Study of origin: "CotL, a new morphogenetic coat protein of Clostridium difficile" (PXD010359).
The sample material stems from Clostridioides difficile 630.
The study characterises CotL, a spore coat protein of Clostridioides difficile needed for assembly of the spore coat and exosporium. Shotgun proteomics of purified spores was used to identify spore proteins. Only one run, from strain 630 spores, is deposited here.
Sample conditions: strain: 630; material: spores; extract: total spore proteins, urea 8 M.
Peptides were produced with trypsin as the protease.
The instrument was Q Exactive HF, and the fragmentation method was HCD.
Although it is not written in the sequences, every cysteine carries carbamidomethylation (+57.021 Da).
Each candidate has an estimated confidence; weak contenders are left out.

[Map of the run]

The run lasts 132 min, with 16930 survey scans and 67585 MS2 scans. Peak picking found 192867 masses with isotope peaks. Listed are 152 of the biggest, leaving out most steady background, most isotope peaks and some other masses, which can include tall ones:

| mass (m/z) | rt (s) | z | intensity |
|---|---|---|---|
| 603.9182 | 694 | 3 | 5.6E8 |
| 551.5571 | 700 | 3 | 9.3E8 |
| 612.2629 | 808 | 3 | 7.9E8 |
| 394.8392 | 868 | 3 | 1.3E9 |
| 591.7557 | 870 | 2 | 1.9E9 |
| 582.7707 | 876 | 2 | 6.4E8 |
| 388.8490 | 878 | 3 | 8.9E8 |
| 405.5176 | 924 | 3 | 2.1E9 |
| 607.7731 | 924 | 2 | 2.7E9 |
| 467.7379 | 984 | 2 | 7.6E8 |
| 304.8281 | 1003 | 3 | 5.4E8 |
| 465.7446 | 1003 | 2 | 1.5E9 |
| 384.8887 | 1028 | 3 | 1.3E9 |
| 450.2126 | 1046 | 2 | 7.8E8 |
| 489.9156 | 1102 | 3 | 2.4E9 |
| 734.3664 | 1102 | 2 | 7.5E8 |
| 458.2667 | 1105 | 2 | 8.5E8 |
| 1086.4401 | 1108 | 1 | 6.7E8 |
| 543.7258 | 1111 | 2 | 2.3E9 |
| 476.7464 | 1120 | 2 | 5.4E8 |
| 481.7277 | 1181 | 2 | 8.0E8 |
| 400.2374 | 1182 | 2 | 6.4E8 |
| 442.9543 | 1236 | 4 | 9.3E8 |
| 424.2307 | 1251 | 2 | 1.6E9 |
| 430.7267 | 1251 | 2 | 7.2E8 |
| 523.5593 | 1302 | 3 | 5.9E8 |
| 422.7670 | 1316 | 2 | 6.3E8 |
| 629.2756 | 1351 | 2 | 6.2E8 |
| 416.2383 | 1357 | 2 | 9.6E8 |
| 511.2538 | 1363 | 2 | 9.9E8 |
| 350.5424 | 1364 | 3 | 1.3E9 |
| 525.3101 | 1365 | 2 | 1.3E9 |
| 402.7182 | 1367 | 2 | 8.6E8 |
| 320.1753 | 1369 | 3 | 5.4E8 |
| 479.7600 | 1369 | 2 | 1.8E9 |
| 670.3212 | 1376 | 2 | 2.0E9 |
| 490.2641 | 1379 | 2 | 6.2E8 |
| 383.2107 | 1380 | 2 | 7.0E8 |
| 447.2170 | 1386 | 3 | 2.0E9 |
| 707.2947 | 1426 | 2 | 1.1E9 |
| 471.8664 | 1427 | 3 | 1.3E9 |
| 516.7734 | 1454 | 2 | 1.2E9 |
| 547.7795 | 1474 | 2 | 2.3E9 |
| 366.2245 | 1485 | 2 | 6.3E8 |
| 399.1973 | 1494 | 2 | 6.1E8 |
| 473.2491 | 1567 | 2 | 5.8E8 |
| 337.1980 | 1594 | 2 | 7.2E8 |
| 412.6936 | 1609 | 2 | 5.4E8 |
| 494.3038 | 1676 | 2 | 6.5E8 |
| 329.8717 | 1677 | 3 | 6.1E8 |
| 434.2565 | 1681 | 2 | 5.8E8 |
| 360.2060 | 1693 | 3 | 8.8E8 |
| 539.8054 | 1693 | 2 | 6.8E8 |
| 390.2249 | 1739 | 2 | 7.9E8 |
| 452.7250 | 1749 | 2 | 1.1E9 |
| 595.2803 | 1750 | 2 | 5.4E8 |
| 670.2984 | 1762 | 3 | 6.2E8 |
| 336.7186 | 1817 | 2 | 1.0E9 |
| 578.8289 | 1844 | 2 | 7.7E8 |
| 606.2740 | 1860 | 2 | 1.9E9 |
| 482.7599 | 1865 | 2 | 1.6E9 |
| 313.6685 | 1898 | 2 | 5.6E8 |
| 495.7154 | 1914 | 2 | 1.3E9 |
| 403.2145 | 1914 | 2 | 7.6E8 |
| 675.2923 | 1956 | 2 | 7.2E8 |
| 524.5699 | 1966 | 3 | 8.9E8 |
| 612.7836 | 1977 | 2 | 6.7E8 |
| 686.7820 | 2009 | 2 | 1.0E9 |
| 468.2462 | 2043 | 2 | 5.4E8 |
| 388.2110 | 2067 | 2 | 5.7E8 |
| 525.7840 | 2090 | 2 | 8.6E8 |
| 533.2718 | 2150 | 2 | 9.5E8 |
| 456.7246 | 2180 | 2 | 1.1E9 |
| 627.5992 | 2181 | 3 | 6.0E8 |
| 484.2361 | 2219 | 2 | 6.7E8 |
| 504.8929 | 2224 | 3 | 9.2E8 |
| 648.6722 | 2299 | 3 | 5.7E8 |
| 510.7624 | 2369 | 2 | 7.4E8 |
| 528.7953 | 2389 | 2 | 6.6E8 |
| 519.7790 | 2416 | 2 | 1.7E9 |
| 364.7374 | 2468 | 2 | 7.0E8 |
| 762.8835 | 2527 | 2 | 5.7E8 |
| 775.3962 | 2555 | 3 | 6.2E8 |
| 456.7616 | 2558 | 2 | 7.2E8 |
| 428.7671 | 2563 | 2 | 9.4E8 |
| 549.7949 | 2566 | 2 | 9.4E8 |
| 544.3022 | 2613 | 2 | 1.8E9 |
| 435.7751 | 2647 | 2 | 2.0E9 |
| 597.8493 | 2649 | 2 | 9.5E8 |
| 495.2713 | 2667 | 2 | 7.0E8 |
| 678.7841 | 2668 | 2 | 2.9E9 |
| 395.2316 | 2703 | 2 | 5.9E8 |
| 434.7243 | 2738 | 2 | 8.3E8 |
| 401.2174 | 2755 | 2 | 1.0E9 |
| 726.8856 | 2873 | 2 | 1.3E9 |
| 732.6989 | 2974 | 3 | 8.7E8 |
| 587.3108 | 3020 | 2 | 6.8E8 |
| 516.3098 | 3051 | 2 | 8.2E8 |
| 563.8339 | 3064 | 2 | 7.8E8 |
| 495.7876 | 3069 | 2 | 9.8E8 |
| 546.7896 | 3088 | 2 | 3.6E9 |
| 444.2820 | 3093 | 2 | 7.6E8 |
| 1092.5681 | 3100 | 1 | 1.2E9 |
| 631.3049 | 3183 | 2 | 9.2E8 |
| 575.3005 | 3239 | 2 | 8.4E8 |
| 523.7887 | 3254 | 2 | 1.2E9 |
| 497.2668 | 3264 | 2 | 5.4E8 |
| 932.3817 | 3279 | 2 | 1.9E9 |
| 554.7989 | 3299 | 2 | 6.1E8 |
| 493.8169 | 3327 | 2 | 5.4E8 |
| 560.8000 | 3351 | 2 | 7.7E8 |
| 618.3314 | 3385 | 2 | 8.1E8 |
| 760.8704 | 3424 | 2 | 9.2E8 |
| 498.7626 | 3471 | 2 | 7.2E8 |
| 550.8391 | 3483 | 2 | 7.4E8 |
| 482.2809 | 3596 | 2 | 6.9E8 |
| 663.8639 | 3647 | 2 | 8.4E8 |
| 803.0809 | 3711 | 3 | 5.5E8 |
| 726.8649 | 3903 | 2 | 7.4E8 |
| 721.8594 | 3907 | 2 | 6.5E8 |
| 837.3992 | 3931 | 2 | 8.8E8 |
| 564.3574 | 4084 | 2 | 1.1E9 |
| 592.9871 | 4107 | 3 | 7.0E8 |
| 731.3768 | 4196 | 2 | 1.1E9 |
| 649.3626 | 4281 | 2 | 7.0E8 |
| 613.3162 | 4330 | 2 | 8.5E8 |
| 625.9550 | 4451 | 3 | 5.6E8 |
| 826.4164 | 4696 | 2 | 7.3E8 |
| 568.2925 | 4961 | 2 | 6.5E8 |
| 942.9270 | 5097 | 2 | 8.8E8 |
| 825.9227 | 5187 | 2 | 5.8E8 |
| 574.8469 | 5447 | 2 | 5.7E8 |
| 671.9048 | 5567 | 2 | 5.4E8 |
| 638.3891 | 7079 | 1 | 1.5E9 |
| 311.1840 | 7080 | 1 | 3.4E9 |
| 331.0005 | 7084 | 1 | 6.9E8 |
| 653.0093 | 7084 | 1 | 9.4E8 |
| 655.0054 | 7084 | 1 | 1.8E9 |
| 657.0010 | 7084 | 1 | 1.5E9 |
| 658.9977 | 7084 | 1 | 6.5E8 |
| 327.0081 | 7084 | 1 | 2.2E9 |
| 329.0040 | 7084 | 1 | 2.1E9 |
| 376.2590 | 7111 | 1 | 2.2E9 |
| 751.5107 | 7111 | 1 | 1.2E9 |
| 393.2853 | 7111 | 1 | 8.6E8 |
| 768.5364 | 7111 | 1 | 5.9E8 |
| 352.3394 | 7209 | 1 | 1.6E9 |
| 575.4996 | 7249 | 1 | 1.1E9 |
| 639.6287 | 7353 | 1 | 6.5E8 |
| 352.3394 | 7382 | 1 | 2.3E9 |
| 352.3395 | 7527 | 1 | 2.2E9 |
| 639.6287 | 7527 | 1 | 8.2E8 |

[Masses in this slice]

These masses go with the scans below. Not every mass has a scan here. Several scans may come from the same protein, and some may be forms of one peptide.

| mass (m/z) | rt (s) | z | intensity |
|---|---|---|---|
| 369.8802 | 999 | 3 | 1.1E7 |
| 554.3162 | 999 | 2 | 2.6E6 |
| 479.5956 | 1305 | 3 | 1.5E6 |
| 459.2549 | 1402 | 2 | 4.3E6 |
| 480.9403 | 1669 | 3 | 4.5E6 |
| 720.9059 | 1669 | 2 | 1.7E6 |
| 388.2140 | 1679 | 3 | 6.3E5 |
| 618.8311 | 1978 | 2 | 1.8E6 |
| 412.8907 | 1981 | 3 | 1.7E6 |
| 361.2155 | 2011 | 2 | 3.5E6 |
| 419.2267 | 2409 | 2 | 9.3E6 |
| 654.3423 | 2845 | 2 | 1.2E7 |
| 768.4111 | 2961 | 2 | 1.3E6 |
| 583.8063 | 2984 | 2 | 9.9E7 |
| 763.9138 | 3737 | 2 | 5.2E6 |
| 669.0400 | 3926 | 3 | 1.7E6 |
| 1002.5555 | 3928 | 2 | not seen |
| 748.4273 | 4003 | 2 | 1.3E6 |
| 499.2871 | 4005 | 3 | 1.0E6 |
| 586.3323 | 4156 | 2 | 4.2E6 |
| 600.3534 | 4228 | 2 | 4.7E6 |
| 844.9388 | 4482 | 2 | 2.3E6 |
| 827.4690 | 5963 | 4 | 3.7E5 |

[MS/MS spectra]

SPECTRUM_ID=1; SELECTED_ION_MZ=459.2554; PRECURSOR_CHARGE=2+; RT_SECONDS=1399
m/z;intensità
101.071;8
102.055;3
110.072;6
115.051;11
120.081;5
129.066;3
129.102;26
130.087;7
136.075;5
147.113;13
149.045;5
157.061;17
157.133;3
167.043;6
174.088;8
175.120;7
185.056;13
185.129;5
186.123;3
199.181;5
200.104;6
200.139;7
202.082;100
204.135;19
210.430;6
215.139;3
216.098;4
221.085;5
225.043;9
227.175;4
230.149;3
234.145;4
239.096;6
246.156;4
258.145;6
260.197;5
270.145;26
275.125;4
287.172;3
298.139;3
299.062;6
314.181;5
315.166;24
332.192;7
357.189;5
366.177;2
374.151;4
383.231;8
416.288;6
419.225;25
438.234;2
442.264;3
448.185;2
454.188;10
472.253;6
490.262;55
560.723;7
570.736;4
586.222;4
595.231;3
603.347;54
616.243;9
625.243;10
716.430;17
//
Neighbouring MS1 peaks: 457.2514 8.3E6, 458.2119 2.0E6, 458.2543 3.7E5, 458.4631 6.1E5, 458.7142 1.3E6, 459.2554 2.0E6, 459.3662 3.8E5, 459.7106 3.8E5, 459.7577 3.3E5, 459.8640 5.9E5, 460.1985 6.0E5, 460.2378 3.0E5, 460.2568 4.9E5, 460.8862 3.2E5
Peaks accounted for:
- 202.08: b2
- 490.26: y5
- 603.35: y6
- 129.10: y1-H2O
- 419.23: y4
- 315.17: b3
- 204.14: y2
- 716.43: y7
- 147.11: y1
- 185.06: b2-NH3
- 174.09: a2
- 101.07: imm(Q)
- 130.09: y1-NH3
- 332.19: y3
- 472.25: y5-H2O
- 185.13: int LA
- 314.18: y3-H2O
- 199.18: int IL-CO
- 216.10: int SQ
- 227.18: int IL
- 157.13: int LA-CO
- 298.14: b3-NH3
- 287.17: a3
- 186.12: y2-H2O
Call: SNILASQGK
Reliability: uncertain
Not ruled out: SNLLASQGK (uncertain)
The sequence fits with Ile and with Leu.
From: Copper-exporting P-type ATPase (CD630_21150, Q185Q4)

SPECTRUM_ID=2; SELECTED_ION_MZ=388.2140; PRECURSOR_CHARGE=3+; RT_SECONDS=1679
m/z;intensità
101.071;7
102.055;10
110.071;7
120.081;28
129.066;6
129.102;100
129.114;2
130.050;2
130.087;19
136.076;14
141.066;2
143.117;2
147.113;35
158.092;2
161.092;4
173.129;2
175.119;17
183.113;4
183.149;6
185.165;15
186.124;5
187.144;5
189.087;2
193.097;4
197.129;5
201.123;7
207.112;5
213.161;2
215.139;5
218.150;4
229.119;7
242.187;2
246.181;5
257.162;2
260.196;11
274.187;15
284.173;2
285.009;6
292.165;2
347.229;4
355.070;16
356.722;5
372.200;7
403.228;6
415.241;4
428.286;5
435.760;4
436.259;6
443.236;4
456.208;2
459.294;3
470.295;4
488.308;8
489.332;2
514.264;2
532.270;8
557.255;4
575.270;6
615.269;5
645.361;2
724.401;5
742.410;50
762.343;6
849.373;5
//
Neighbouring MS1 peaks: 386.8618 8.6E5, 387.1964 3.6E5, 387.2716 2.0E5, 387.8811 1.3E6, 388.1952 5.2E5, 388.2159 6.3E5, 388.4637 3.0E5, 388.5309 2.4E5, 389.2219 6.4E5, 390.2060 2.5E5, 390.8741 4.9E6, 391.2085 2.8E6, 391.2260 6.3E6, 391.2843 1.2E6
Peaks accounted for:
- 742.41: y6
- 175.12: y1
- 274.19: y2
- 136.08: imm(Y)
- 102.06: imm(E)
- 532.27: y4
- 101.07: a2
- 129.07: b2
- 403.23: y3
- 436.26: y7²⁺ isotope
- 724.40: y6-H2O
- 435.76: y7²⁺
- 645.36: y5
- 257.16: y2-NH3
- 129.11: imm(R)
- 514.26: y4-H2O
- 158.09: y1-NH3
Call: AGYKPIEEVR selected as M+1
Reliability: secure
From: Copper-exporting P-type ATPase (CD630_21150, Q185Q4)

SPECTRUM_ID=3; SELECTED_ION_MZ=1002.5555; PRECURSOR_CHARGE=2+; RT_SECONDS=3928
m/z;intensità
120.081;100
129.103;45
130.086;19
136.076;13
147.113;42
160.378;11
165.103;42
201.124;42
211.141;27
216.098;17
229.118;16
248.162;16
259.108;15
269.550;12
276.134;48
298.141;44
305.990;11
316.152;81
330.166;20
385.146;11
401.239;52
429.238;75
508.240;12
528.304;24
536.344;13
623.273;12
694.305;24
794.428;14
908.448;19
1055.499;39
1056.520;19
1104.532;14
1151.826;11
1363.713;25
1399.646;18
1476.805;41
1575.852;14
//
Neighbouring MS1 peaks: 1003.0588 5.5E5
Peaks accounted for:
- 316.15: b3
- 429.24: b4
- 401.24: a4
- 129.10: y1-H2O
- 298.14: b3-H2O
- 147.11: y1
- 201.12: b2
- 1476.81: y12
- 1363.71: y11
- 528.30: b5
- 330.17: int TDI
- 130.09: y1-NH3
- 229.12: int DI
- 794.43: y6
- 536.34: y4
- 136.08: imm(Y)
Call: VTDIVLNNNVKEEYLIK
Reliability: secure
From: Copper-exporting P-type ATPase (CD630_21150, Q185Q4)

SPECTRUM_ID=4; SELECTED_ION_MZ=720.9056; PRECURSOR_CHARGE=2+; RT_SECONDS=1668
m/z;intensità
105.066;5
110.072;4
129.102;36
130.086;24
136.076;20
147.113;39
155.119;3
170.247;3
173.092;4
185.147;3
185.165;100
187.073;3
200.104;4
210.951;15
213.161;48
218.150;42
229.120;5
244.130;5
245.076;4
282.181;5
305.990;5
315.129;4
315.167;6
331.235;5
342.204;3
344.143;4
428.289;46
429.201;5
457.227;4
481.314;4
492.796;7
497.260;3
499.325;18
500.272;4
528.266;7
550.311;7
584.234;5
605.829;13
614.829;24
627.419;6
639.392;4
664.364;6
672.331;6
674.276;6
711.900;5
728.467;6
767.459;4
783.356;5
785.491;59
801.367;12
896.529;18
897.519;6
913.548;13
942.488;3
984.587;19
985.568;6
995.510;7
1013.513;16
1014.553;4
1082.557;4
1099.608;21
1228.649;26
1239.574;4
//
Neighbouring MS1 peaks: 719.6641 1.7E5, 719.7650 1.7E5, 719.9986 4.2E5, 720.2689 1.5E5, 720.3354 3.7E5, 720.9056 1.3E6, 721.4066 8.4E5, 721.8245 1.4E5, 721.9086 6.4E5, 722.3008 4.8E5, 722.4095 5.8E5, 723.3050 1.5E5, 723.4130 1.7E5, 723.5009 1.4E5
Peaks accounted for:
- 185.17: a2
- 785.49: y8
- 213.16: b2
- 428.29: y4
- 218.15: y2
- 147.11: y1
- 129.10: y1-H2O
- 1228.65: y12
- 614.83: y12²⁺
- 130.09: y1-NH3
- 1099.61: y11
- 984.59: y10
- 499.33: y5
- 896.53: y9-NH3
- 1013.51: b10
- 913.55: y9
- 605.83: y12-H2O²⁺
- 492.80: y10²⁺
- 550.31: y11²⁺
- 528.27: b5
- 995.51: b10-H2O
- 728.47: y7
- 664.36: y13²⁺
- 627.42: y6
- 282.18: int API
- 711.90: prec-H2O²⁺
- 331.24: y3
- 229.12: int VE
- 457.23: b4
- 200.10: int AQ
- 245.08: int ED
- 344.14: int VED
- 500.27: a5
- 315.13: int DAQ
- 342.20: b3
- 942.49: b9
- 187.07: int DA
Call: LVEDAQGTKAPIAK
Reliability: secure
From: Copper-exporting P-type ATPase (CD630_21150, Q185Q4)

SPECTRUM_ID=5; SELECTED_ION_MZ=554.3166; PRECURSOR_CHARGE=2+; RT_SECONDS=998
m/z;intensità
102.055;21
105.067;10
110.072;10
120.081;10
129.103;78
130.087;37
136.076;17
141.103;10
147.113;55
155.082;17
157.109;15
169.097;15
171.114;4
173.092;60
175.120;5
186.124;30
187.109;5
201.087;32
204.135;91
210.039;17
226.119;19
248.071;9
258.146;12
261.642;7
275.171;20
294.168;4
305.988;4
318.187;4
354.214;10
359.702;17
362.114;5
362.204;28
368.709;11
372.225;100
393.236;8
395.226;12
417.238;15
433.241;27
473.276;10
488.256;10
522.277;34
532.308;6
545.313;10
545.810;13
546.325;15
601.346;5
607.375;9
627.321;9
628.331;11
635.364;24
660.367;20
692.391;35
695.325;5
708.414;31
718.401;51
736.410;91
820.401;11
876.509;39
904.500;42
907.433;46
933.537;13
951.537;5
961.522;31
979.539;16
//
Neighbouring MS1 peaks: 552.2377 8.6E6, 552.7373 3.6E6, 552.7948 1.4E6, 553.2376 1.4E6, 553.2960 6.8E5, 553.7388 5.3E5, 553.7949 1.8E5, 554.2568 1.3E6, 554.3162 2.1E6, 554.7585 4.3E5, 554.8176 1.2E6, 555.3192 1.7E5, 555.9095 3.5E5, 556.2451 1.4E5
Peaks accounted for:
- 372.23: y4
- 204.14: y2
- 736.41: b6
- 129.10: y1-H2O
- 147.11: y1
- 718.40: b6-H2O
- 904.50: b8
- 876.51: a8
- 130.09: y1-NH3
- 522.28: b4
- 708.41: a6
- 961.52: b9
- 186.12: y2-H2O
- 635.36: b5
- 102.06: imm(E)
- 275.17: y3
- 226.12: int PAG
- 359.70: b6-H2O²⁺
- 169.10: int PA
- 417.24: b7²⁺
- 545.81: prec-NH3²⁺
- 258.15: y3-NH3
- 368.71: b6²⁺
- 141.10: int PA-CO
- 473.28: y5
- 354.21: y4-H2O
- 545.31: prec-H2O²⁺
- 110.07: imm(H)
- 393.24: b3
- 187.11: y2-NH3
- 318.19: b5²⁺
- 294.17: b2
Call: RHVELTPAGK
Reliability: secure
From: Transcriptional regulator, LysR family (CD630_36390, Q181P0)

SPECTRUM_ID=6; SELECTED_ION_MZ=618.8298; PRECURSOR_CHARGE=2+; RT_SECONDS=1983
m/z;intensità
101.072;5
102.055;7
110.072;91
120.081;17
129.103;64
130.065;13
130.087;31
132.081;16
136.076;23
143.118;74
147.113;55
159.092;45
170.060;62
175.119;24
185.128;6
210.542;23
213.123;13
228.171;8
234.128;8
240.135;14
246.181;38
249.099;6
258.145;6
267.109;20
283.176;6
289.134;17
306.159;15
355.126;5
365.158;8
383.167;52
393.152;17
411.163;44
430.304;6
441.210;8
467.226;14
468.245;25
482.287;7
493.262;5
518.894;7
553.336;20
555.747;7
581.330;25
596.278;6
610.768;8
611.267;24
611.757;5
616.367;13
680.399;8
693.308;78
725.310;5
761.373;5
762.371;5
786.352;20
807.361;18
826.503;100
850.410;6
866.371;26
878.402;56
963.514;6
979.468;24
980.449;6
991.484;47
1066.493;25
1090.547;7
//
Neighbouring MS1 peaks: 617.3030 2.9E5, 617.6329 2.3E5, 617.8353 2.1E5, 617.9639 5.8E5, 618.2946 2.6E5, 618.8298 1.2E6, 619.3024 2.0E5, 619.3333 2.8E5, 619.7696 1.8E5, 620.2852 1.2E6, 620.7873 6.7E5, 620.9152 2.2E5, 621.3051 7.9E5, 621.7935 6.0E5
Peaks accounted for:
- 826.50: y8
- 110.07: imm(H)
- 129.10: y1-H2O
- 878.40: b9
- 147.11: y1
- 383.17: a4
- 991.48: b10
- 411.16: b4
- 246.18: y2
- 130.09: y1-NH3
- 581.33: int PLGEAI
- 468.25: int PLGEA
- 807.36: b8
- 393.15: b4-H2O
- 616.37: y6
- 228.17: y2-H2O
- 1090.55: b11
- 102.06: imm(E)
- 482.29: y9²⁺
- 430.30: y4
- 850.41: a9
Call: GSEHPLGEAIVK
Reliability: secure
From: Copper-exporting P-type ATPase (CD630_21150, Q185Q4)

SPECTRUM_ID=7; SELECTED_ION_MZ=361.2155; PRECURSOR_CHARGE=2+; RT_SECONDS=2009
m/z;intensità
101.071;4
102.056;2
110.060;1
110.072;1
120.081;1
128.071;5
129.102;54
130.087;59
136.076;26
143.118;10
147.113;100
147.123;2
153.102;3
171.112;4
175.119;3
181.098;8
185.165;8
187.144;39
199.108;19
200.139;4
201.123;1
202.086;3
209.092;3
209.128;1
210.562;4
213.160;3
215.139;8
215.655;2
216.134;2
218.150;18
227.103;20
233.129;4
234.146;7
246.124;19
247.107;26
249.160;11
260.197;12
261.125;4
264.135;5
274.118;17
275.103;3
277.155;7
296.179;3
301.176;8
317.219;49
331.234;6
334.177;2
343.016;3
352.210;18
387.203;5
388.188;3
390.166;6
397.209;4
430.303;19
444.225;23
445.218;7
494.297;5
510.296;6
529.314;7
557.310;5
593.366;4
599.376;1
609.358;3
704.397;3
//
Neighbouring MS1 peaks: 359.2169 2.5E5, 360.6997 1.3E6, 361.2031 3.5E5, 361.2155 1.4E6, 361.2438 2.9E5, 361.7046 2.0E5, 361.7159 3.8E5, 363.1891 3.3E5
Peaks accounted for:
- 147.11: y1
- 130.09: y1-NH3
- 129.10: y1-H2O
- 136.08: imm(Y)
- 444.23: b5-H2O
- 430.30: y4
- 352.21: prec-H2O²⁺
- 274.12: b3-H2O
- 260.20: y2
- 143.12: int GI-CO
- 264.14: a3
- 557.31: b6-H2O
- 593.37: y5
- 171.11: int GI
- 101.07: a2
- 334.18: int YGI
- 215.66: y4²⁺
Call: AGYGIIK
Reliability: probable
From: Copper-exporting P-type ATPase (CD630_21150, Q185Q4)

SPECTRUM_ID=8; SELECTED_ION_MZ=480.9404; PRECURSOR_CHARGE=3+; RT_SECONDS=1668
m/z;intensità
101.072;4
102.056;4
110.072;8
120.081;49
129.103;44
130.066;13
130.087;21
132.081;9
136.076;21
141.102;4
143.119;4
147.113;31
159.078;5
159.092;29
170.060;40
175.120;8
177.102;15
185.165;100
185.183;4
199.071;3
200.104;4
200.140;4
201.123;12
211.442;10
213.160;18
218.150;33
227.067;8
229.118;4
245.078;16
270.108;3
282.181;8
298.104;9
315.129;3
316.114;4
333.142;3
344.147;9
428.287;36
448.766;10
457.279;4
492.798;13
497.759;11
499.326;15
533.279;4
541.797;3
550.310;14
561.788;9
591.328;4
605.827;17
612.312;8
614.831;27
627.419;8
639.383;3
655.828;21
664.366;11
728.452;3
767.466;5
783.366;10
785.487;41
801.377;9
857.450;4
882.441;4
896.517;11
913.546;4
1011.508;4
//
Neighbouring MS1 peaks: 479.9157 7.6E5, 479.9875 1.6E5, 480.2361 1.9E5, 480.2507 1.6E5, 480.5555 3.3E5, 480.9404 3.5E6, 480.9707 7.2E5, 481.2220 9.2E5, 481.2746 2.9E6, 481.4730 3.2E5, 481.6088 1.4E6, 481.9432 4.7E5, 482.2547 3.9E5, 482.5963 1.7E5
Same neutral mass as scan 4, in a different charge state and at about the same time. The peaks in common include scan 4's y5, y6, y8, y9, y10²⁺, y11²⁺, y12²⁺ and y13²⁺.
Peaks accounted for:
- 185.17: a2
- 129.10: y1-H2O
- 785.49: y8
- 428.29: y4
- 218.15: y2
- 147.11: y1
- 614.83: y12²⁺
- 130.09: y1-NH3
- 213.16: b2
- 605.83: y12-H2O²⁺
- 245.08: int ED
- 499.33: y5
- 550.31: y11²⁺
- 492.80: y10²⁺
- 201.12: y2-NH3
- 664.37: y13²⁺
- 896.52: y9-NH3
- 448.77: y9-NH3²⁺
- 344.15: int VED
- 298.10: int EDA-H2O
- 227.07: int ED-H2O
- 282.18: int API
- 627.42: y6
- 159.08: int GT
- 101.07: imm(Q)
- 457.28: y9²⁺
- 200.14: y2-H2O
- 913.55: y9
- 200.10: int AQ
- 229.12: int VE
- 102.06: imm(E)
- 316.11: int EDA
- 315.13: int DAQ
- 541.80: y11-NH3²⁺
Call: LVEDAQGTKAPIAK
Reliability: secure
From: Copper-exporting P-type ATPase (CD630_21150, Q185Q4)

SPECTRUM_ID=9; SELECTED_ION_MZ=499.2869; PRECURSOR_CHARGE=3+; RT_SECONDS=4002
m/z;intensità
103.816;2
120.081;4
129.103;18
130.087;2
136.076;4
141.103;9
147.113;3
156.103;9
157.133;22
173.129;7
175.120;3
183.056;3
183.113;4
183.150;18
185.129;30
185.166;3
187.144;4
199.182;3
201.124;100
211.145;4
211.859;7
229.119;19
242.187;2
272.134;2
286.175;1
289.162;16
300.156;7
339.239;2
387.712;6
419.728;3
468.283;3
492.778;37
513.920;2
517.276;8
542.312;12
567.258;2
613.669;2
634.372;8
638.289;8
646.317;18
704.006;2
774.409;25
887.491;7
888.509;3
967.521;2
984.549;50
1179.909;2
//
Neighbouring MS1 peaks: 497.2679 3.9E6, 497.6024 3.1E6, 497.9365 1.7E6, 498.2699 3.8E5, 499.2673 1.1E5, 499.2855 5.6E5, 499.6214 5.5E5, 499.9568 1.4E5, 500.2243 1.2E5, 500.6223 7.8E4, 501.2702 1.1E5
Peaks accounted for:
- 201.12: a2
- 984.55: y8
- 492.78: y8²⁺
- 185.13: int IA
- 774.41: y6
- 157.13: int IA-CO
- 229.12: b2
- 183.15: int PI-CO
- 646.32: y5
- 289.16: y2
- 542.31: y9²⁺
- 634.37: y11²⁺
- 517.28: y4
- 887.49: y7
- 300.16: b3
- 387.71: y6²⁺
- 211.15: int PI
- 175.12: y1
- 468.28: int PIKE
- 967.52: y8-NH3
- 242.19: int IK
- 339.24: int PIK
- 272.13: y2-NH3
Call: DIAIVPIKEVENR
Reliability: secure
From: Transcriptional regulator, LysR family (CD630_36390, Q181P0)

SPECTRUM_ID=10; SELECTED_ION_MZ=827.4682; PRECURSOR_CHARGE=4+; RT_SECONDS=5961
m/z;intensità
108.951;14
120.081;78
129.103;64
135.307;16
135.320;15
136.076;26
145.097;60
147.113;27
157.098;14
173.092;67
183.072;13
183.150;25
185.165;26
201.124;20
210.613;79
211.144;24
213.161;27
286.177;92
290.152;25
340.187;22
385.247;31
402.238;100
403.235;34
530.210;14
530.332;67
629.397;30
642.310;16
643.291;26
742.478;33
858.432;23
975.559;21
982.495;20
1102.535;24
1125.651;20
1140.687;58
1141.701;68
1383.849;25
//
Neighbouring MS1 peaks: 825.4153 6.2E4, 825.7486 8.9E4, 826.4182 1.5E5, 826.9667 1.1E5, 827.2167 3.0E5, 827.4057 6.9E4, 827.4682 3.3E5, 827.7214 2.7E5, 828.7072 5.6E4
Peaks accounted for:
- 402.24: y4
- 286.18: b3
- 173.09: b2
- 530.33: y5
- 129.10: y1-H2O
- 145.10: a2
- 1140.69: y11
- 742.48: y7
- 385.25: b4
- 629.40: y6
- 213.16: int IV
- 147.11: y1
- 185.17: int IV-CO
- 183.15: int PI-CO
- 211.14: int PI
- 340.19: int PIE
- 975.56: y18²⁺
- 1125.65: b11
Call: TAIVLVDGKEVETPIEEVEIGDILLVKPGTK selected as M+2
Reliability: probable
From: Copper-exporting P-type ATPase (CD630_21150, Q185Q4)

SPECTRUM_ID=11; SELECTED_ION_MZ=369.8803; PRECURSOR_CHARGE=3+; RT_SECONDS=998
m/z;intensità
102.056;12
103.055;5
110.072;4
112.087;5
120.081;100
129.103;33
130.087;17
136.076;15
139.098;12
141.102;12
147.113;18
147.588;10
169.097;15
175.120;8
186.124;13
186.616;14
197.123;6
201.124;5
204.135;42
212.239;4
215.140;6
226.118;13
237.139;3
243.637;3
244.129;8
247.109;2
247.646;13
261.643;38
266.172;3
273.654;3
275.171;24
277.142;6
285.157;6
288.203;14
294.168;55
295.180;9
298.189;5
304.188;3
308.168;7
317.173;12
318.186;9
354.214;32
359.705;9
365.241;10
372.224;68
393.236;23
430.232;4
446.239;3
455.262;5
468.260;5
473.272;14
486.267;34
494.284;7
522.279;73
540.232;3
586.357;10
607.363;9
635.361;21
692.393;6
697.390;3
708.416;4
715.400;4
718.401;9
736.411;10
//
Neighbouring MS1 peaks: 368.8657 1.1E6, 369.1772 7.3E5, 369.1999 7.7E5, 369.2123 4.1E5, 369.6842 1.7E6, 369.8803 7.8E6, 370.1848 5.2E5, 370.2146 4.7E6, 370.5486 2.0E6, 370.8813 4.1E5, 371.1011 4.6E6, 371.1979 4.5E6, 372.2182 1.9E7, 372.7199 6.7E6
Same neutral mass as scan 5, at another charge and at about the same time. Shared peaks include that scan's b5, b5²⁺, b6, y1, y2, y3, y4 and y5.
Peaks accounted for:
- 522.28: b4
- 372.22: y4
- 294.17: b2
- 204.14: y2
- 261.64: b4²⁺
- 129.10: y1-H2O
- 354.21: y4-H2O
- 275.17: y3
- 393.24: b3
- 635.36: b5
- 147.11: y1
- 130.09: y1-NH3
- 169.10: int PA
- 186.62: y4²⁺
- 473.27: y5
- 226.12: int PAG
- 186.12: y2-H2O
- 141.10: int PA-CO
- 102.06: imm(E)
- 147.59: b2²⁺
- 736.41: b6
- 586.36: y6
- 365.24: a3
- 318.19: b5²⁺
- 359.71: b6-H2O²⁺
- 718.40: b6-H2O
- 494.28: a4
- 277.14: b2-NH3
- 197.12: b3²⁺
- 215.14: int LT
- 112.09: imm(R-NH3)
- 455.26: y5-H2O
- 715.40: y7
- 110.07: imm(H)
- 708.42: a6
- 237.14: y5²⁺
- 697.39: y7-H2O
- 266.17: a2
Call: RHVELTPAGK
Reliability: secure
From: Transcriptional regulator, LysR family (CD630_36390, Q181P0)

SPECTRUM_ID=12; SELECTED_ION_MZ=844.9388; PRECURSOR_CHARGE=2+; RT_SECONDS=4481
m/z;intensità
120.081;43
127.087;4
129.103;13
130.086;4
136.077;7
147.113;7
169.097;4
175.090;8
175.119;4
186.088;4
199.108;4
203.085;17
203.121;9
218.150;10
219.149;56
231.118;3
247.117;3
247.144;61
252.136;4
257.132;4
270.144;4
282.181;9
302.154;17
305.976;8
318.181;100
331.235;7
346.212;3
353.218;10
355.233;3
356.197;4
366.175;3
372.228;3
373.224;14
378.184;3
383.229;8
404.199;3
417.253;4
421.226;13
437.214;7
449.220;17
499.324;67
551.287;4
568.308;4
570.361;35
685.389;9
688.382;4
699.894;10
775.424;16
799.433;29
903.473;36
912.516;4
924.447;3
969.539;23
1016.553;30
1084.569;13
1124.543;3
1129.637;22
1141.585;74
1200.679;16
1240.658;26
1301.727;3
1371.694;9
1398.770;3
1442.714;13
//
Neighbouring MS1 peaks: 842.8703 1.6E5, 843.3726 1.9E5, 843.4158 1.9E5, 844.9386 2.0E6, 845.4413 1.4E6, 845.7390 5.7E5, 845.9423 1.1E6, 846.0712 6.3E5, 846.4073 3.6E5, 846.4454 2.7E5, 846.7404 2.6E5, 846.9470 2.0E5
Peaks accounted for:
- 318.18: b3
- 1141.59: y12
- 499.32: y5
- 247.14: b2
- 219.15: a2
- 120.08: imm(F)
- 570.36: y6
- 799.43: y8
- 1240.66: y13
- 969.54: y10
- 449.22: b4
- 302.15: int VAM
- 203.09: int AM
- 129.10: y1-H2O
- 1084.57: y11
- 421.23: a4
- 218.15: y2
- 353.22: int APAL
- 203.12: int MV-CO
- 1371.69: y14
- 685.39: y7
- 282.18: int PAL
- 175.09: int AM-CO
- 331.24: y3
- 147.11: y1
- 130.09: y1-NH3
- 912.52: y9
- 169.10: int AP
- 231.12: int MV
Call: FVAMVGDGINDAPALAK
Reliability: secure
From: Copper-exporting P-type ATPase (CD630_21150, Q185Q4)

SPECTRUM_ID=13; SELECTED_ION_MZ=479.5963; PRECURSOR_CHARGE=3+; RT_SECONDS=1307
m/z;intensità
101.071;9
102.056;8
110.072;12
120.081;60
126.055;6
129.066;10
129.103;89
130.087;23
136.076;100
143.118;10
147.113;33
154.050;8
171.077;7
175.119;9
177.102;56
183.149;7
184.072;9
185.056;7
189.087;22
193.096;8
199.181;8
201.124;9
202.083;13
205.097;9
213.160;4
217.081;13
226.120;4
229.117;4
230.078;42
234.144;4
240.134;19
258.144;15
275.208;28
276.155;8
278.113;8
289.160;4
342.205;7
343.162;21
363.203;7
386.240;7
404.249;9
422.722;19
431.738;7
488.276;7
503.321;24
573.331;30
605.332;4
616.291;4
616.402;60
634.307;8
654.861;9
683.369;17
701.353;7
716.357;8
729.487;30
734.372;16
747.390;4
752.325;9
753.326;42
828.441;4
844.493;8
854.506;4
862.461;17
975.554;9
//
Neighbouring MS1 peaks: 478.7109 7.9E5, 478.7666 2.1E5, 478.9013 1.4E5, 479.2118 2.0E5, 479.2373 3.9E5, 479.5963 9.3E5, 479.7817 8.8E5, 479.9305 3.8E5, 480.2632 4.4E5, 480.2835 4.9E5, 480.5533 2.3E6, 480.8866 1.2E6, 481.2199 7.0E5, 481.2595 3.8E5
Against scan 7, this peptide measures about 715.35 Da heavier. Shared peaks include scan 7's y1. Moved by the same mass, divided by the ion's charge: scan 7's y2 to 975.55 (y8 here), y4²⁺ to 573.33 (y10²⁺ here).
Peaks accounted for:
- 136.08: imm(Y)
- 129.10: y1-H2O
- 147.11: y1
- 573.33: y10²⁺
- 275.21: y2
- 130.09: y1-NH3
- 422.72: y7-H2O²⁺
- 862.46: y7
- 683.37: y12²⁺
- 734.37: y6
- 129.07: b2
- 975.55: y8
- 101.07: a2
- 654.86: y11²⁺
- 716.36: y6-H2O
- 278.11: int GYG
- 102.06: imm(E)
- 431.74: y7²⁺
- 488.28: y8²⁺
- 605.33: y5
Call: AGYGIIKEESNKK
Reliability: secure
From: Copper-exporting P-type ATPase (CD630_21150, Q185Q4)

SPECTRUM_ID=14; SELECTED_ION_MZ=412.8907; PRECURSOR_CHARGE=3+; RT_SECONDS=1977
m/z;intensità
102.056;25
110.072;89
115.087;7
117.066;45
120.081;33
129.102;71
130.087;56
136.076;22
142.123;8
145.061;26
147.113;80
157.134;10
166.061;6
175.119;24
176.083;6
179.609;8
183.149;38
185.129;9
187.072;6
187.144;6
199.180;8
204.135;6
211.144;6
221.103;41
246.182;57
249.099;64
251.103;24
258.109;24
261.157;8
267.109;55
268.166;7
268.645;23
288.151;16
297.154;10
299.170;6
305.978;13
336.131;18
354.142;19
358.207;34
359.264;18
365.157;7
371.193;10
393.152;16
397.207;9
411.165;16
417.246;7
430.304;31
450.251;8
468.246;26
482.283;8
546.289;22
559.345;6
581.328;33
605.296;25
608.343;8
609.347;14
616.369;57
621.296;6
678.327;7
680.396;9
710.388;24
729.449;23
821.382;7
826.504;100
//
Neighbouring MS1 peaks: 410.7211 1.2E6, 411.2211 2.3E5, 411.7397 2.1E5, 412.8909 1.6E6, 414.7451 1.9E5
Same neutral mass as scan 6, in a different charge state and at about the same time. Recurring here: scan 6's b4, y1, y2, y4, y6, y8 and y9²⁺.
Peaks accounted for:
- 826.50: y8
- 110.07: imm(H)
- 147.11: y1
- 129.10: y1-H2O
- 249.10: int EH-H2O
- 246.18: y2
- 616.37: y6
- 130.09: y1-NH3
- 267.11: int EH
- 117.07: a2
- 183.15: int PL-CO
- 581.33: y11-H2O²⁺
- 430.30: y4
- 468.25: int PLGEA
- 145.06: b2
- 102.06: imm(E)
- 258.11: int GEA
- 729.45: y7
- 354.14: int SEH
- 336.13: int SEH-H2O
- 359.26: y3
- 411.17: b4
- 393.15: b4-H2O
- 157.13: int AI-CO
- 371.19: int LGEA
- 185.13: int AI
- 397.21: int PLGE
- 482.28: y9²⁺
- 268.17: int PLG
- 678.33: b7
- 559.35: y5
- 211.14: int PL
- 621.30: b6
- 187.07: int GE
Call: GSEHPLGEAIVK
Reliability: secure
From: Copper-exporting P-type ATPase (CD630_21150, Q185Q4)

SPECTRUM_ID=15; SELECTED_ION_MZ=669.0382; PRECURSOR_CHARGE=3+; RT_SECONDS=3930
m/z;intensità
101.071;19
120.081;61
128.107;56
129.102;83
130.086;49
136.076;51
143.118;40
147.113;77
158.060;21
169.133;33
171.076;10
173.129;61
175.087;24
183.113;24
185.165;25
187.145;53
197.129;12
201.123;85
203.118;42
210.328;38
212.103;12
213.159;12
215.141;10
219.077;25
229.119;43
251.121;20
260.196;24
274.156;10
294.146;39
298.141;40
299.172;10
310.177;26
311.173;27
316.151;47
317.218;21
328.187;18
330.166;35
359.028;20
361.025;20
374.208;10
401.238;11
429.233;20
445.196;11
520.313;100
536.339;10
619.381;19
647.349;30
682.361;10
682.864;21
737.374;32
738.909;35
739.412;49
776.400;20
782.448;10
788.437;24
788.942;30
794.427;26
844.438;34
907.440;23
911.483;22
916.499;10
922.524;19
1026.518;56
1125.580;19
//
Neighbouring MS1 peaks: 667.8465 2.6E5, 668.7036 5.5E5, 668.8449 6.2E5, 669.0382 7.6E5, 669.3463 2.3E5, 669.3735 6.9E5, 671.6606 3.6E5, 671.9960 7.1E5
Peaks accounted for:
- 201.12: b2
- 129.10: y1-H2O
- 147.11: y1
- 173.13: a2
- 187.15: y3²⁺
- 136.08: imm(Y)
- 739.41: y12²⁺ isotope
- 130.09: y1-NH3
- 316.15: b3
- 298.14: b3-H2O
- 738.91: y12²⁺
- 330.17: int TDI
- 788.94: y13²⁺ isotope
- 794.43: y6
- 788.44: y13²⁺
- 183.11: b2-H2O
- 260.20: y2
- 682.86: y11²⁺ isotope
- 429.23: b4
- 922.52: y7
- 328.19: int DIV
- 401.24: a4
- 682.36: y11²⁺
- 536.34: y4
Call: VTDIVLNNNVKEEYLIK selected as M+1
Reliability: secure
From: Copper-exporting P-type ATPase (CD630_21150, Q185Q4)

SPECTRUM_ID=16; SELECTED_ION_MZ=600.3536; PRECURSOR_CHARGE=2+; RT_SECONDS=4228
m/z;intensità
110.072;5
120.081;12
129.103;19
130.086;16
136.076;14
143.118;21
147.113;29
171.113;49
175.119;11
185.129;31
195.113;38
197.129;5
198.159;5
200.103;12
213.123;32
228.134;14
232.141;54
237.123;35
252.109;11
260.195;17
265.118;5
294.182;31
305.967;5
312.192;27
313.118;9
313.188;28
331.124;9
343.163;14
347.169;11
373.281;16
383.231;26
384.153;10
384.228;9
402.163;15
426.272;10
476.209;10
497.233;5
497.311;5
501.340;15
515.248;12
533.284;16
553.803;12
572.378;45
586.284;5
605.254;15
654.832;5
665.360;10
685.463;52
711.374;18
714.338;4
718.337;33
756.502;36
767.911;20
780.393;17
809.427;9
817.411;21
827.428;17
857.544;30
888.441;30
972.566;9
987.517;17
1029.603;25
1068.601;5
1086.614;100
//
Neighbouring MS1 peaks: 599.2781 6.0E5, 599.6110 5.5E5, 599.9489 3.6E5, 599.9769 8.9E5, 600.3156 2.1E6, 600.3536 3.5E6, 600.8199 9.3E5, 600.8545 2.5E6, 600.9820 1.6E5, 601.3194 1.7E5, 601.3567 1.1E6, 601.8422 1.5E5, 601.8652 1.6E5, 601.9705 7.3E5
Peaks accounted for:
- 1086.61: y11
- 685.46: y6
- 171.11: b2
- 572.38: y5
- 756.50: y7
- 185.13: int AL
- 857.54: y8
- 147.11: y1
- 313.19: int LAQ
- 1029.60: y10
- 143.12: a2
- 129.10: y1-H2O
- 260.20: y2
- 827.43: b9
- 130.09: y1-NH3
- 373.28: y3
- 501.34: y4
- 343.16: b4
- 228.13: b3
- 515.25: b6
- 200.10: int AQ
- 426.27: int LAQI
- 384.23: int ALAQ
- 331.12: int GGDT
- 972.57: y9
- 497.23: b6-H2O
- 1068.60: y11-H2O
Call: IGGDTALAQIIK
Reliability: secure
From: Copper-exporting P-type ATPase (CD630_21150, Q185Q4)

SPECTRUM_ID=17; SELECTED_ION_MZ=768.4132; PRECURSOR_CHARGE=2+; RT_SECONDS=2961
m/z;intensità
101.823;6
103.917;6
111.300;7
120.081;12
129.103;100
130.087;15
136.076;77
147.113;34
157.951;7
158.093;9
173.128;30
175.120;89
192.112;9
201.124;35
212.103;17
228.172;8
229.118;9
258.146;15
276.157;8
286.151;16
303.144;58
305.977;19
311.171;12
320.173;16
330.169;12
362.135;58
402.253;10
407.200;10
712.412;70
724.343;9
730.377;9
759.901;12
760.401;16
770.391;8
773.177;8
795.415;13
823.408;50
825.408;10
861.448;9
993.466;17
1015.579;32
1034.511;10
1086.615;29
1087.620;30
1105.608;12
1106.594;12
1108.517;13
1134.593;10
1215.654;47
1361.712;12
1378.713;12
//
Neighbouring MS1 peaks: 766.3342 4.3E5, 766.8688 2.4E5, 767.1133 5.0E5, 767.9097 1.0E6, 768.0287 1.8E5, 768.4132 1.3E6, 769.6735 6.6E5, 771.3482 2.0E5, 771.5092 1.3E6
Peaks accounted for:
- 175.12: y1
- 136.08: imm(Y)
- 712.41: y6
- 303.14: b2-NH3
- 823.41: b7
- 1215.65: y11
- 1015.58: y9
- 1087.62: y10 isotope
- 1086.62: y10
- 212.10: int PN
- 320.17: b2
- 286.15: y2-NH3
- 795.42: a7
- 311.17: int VPN
- 120.08: imm(F)
- 402.25: y3
- 1034.51: b9
- 724.34: b6
- 158.09: y1-NH3
Call: YREAGFVPNVVQR selected as M+1
Reliability: secure
From: Transcriptional regulator, LysR family (CD630_36390, Q181P0)

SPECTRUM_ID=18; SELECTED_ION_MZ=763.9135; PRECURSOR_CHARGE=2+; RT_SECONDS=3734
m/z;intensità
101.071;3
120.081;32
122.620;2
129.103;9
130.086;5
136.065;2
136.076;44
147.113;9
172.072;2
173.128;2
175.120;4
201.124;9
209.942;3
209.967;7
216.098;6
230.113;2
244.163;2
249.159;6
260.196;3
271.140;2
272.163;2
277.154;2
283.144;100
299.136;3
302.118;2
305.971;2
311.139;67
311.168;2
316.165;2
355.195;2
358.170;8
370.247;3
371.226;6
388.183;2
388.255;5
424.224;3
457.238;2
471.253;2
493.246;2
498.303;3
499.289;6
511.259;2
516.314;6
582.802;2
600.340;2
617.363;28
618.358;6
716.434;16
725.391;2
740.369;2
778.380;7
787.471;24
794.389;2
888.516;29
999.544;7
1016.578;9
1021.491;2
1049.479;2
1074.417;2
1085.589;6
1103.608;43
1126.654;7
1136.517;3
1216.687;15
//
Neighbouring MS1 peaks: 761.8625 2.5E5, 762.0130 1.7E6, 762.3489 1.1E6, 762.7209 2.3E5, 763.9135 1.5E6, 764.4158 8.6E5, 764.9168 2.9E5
Peaks accounted for:
- 283.14: a2
- 311.14: b2
- 136.08: imm(Y)
- 1103.61: y10
- 120.08: imm(F)
- 888.52: y8
- 617.36: y5
- 787.47: y7
- 716.43: y6
- 1216.69: y11
- 129.10: y1-H2O
- 1016.58: y9
- 147.11: y1
- 201.12: int IS
- 358.17: int TQQ
- 999.54: y9-NH3
- 216.10: int SQ
- 249.16: int YI-CO
- 516.31: y4
- 499.29: y4-NH3
- 371.23: y3-NH3
- 1085.59: y10-H2O
- 388.26: y3
- 130.09: y1-NH3
- 101.07: imm(Q)
- 260.20: y2
- 370.25: y3-H2O
- 424.22: b3
- 498.30: y4-H2O
- 230.11: int QT
- 600.34: y5-NH3
- 740.37: b6
- 493.25: b4-H2O
- 277.15: int YI
- 173.13: int IS-CO
- 272.16: int TAV
- 511.26: b4
- 457.24: int VTQQ
- 388.18: int SQTA
Call: FYISQTAVTQQIK
Reliability: secure
From: Transcriptional regulator, LysR family (CD630_36390, Q181P0)

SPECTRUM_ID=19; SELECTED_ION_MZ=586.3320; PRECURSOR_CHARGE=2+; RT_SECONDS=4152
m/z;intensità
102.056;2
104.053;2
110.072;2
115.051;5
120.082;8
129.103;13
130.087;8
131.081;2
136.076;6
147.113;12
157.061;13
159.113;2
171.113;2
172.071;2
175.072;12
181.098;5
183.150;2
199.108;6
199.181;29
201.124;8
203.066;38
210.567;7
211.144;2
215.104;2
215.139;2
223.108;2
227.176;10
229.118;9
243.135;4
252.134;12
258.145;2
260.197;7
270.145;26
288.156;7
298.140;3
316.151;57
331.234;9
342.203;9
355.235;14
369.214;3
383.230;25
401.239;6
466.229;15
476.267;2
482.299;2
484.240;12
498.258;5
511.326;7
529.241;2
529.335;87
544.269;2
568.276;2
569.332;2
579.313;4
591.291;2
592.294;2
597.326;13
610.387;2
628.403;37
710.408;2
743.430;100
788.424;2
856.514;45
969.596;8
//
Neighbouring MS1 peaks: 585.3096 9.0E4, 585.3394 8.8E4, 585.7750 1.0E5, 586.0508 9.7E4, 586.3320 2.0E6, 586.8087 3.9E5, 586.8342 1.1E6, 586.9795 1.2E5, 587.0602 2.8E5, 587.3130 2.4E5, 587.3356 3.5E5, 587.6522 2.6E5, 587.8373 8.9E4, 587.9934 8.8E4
Peaks accounted for:
- 743.43: y7
- 529.34: y5
- 316.15: b3
- 856.51: y8
- 203.07: b2
- 628.40: y6
- 199.18: int LI-CO
- 270.15: int PTA
- 383.23: int PTAI
- 129.10: y1-H2O
- 175.07: a2
- 147.11: y1
- 252.13: int PTA-H2O
- 227.18: int LI
- 331.23: y3
- 229.12: int DL
- 342.20: int DLI
- 201.12: int DL-CO
- 130.09: y1-NH3
- 969.60: y9
- 260.20: y2
- 511.33: y5-H2O
- 288.16: a3
- 199.11: int PT
- 181.10: int PT-H2O
- 298.14: b3-H2O
- 369.21: int VPTA
- 171.11: int PT-CO
- 215.10: int DV
- 610.39: y6-H2O
Call: SDLIDVPTAIK
Reliability: secure
From: Copper-exporting P-type ATPase (CD630_21150, Q185Q4)

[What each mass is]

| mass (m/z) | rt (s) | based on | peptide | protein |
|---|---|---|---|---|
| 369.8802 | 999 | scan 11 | RHVELTPAGK | Transcriptional regulator, LysR family (Q181P0) |
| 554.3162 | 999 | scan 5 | RHVELTPAGK | Transcriptional regulator, LysR family (Q181P0) |
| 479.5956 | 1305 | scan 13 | AGYGIIKEESNKK | Copper-exporting P-type ATPase (Q185Q4) |
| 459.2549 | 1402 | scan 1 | SNILASQGK (I or L uncertain) | Copper-exporting P-type ATPase (Q185Q4) |
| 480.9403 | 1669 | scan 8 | LVEDAQGTKAPIAK | Copper-exporting P-type ATPase (Q185Q4) |
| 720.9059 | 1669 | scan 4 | LVEDAQGTKAPIAK | Copper-exporting P-type ATPase (Q185Q4) |
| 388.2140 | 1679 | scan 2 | AGYKPIEEVR selected as M+1 | Copper-exporting P-type ATPase (Q185Q4) |
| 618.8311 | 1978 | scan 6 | GSEHPLGEAIVK | Copper-exporting P-type ATPase (Q185Q4) |
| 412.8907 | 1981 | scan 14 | GSEHPLGEAIVK | Copper-exporting P-type ATPase (Q185Q4) |
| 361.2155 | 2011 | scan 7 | AGYGIIK | Copper-exporting P-type ATPase (Q185Q4) |
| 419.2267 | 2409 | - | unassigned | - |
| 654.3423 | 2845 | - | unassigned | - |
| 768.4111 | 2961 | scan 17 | YREAGFVPNVVQR selected as M+1 | Transcriptional regulator, LysR family (Q181P0) |
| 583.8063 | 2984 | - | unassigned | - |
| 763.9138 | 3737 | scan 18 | FYISQTAVTQQIK | Transcriptional regulator, LysR family (Q181P0) |
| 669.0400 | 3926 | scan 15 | VTDIVLNNNVKEEYLIK selected as M+1 | Copper-exporting P-type ATPase (Q185Q4) |
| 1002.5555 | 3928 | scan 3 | VTDIVLNNNVKEEYLIK | Copper-exporting P-type ATPase (Q185Q4) |
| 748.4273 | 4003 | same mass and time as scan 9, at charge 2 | DIAIVPIKEVENR | Transcriptional regulator, LysR family (Q181P0) |
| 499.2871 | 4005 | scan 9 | DIAIVPIKEVENR | Transcriptional regulator, LysR family (Q181P0) |
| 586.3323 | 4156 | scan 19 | SDLIDVPTAIK | Copper-exporting P-type ATPase (Q185Q4) |
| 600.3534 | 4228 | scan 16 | IGGDTALAQIIK | Copper-exporting P-type ATPase (Q185Q4) |
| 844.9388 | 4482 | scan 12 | FVAMVGDGINDAPALAK | Copper-exporting P-type ATPase (Q185Q4) |
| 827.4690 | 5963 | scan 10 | TAIVLVDGKEVETPIEEVEIGDILLVKPGTK selected as M+2 | Copper-exporting P-type ATPase (Q185Q4) |

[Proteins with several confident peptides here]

- Scans 1, 2, 3, 4, 6, 7, 8, 10, 12, 13, 14, 15, 16 and 19: 11 peptides of Copper-exporting P-type ATPase (CD630_21150, Q185Q4). These scans cover residues 67-79, 139-148, 320-350, 402-427, 530-546, 554-565, 619-627, 711-727 and 752-762 of its 833 residues.
- Scans 5, 9, 11, 17 and 18: 4 peptides of Transcriptional regulator, LysR family (CD630_36390, Q181P0). These scans cover residues 25-37, 53-62, 213-225 and 258-270 of its 293 residues.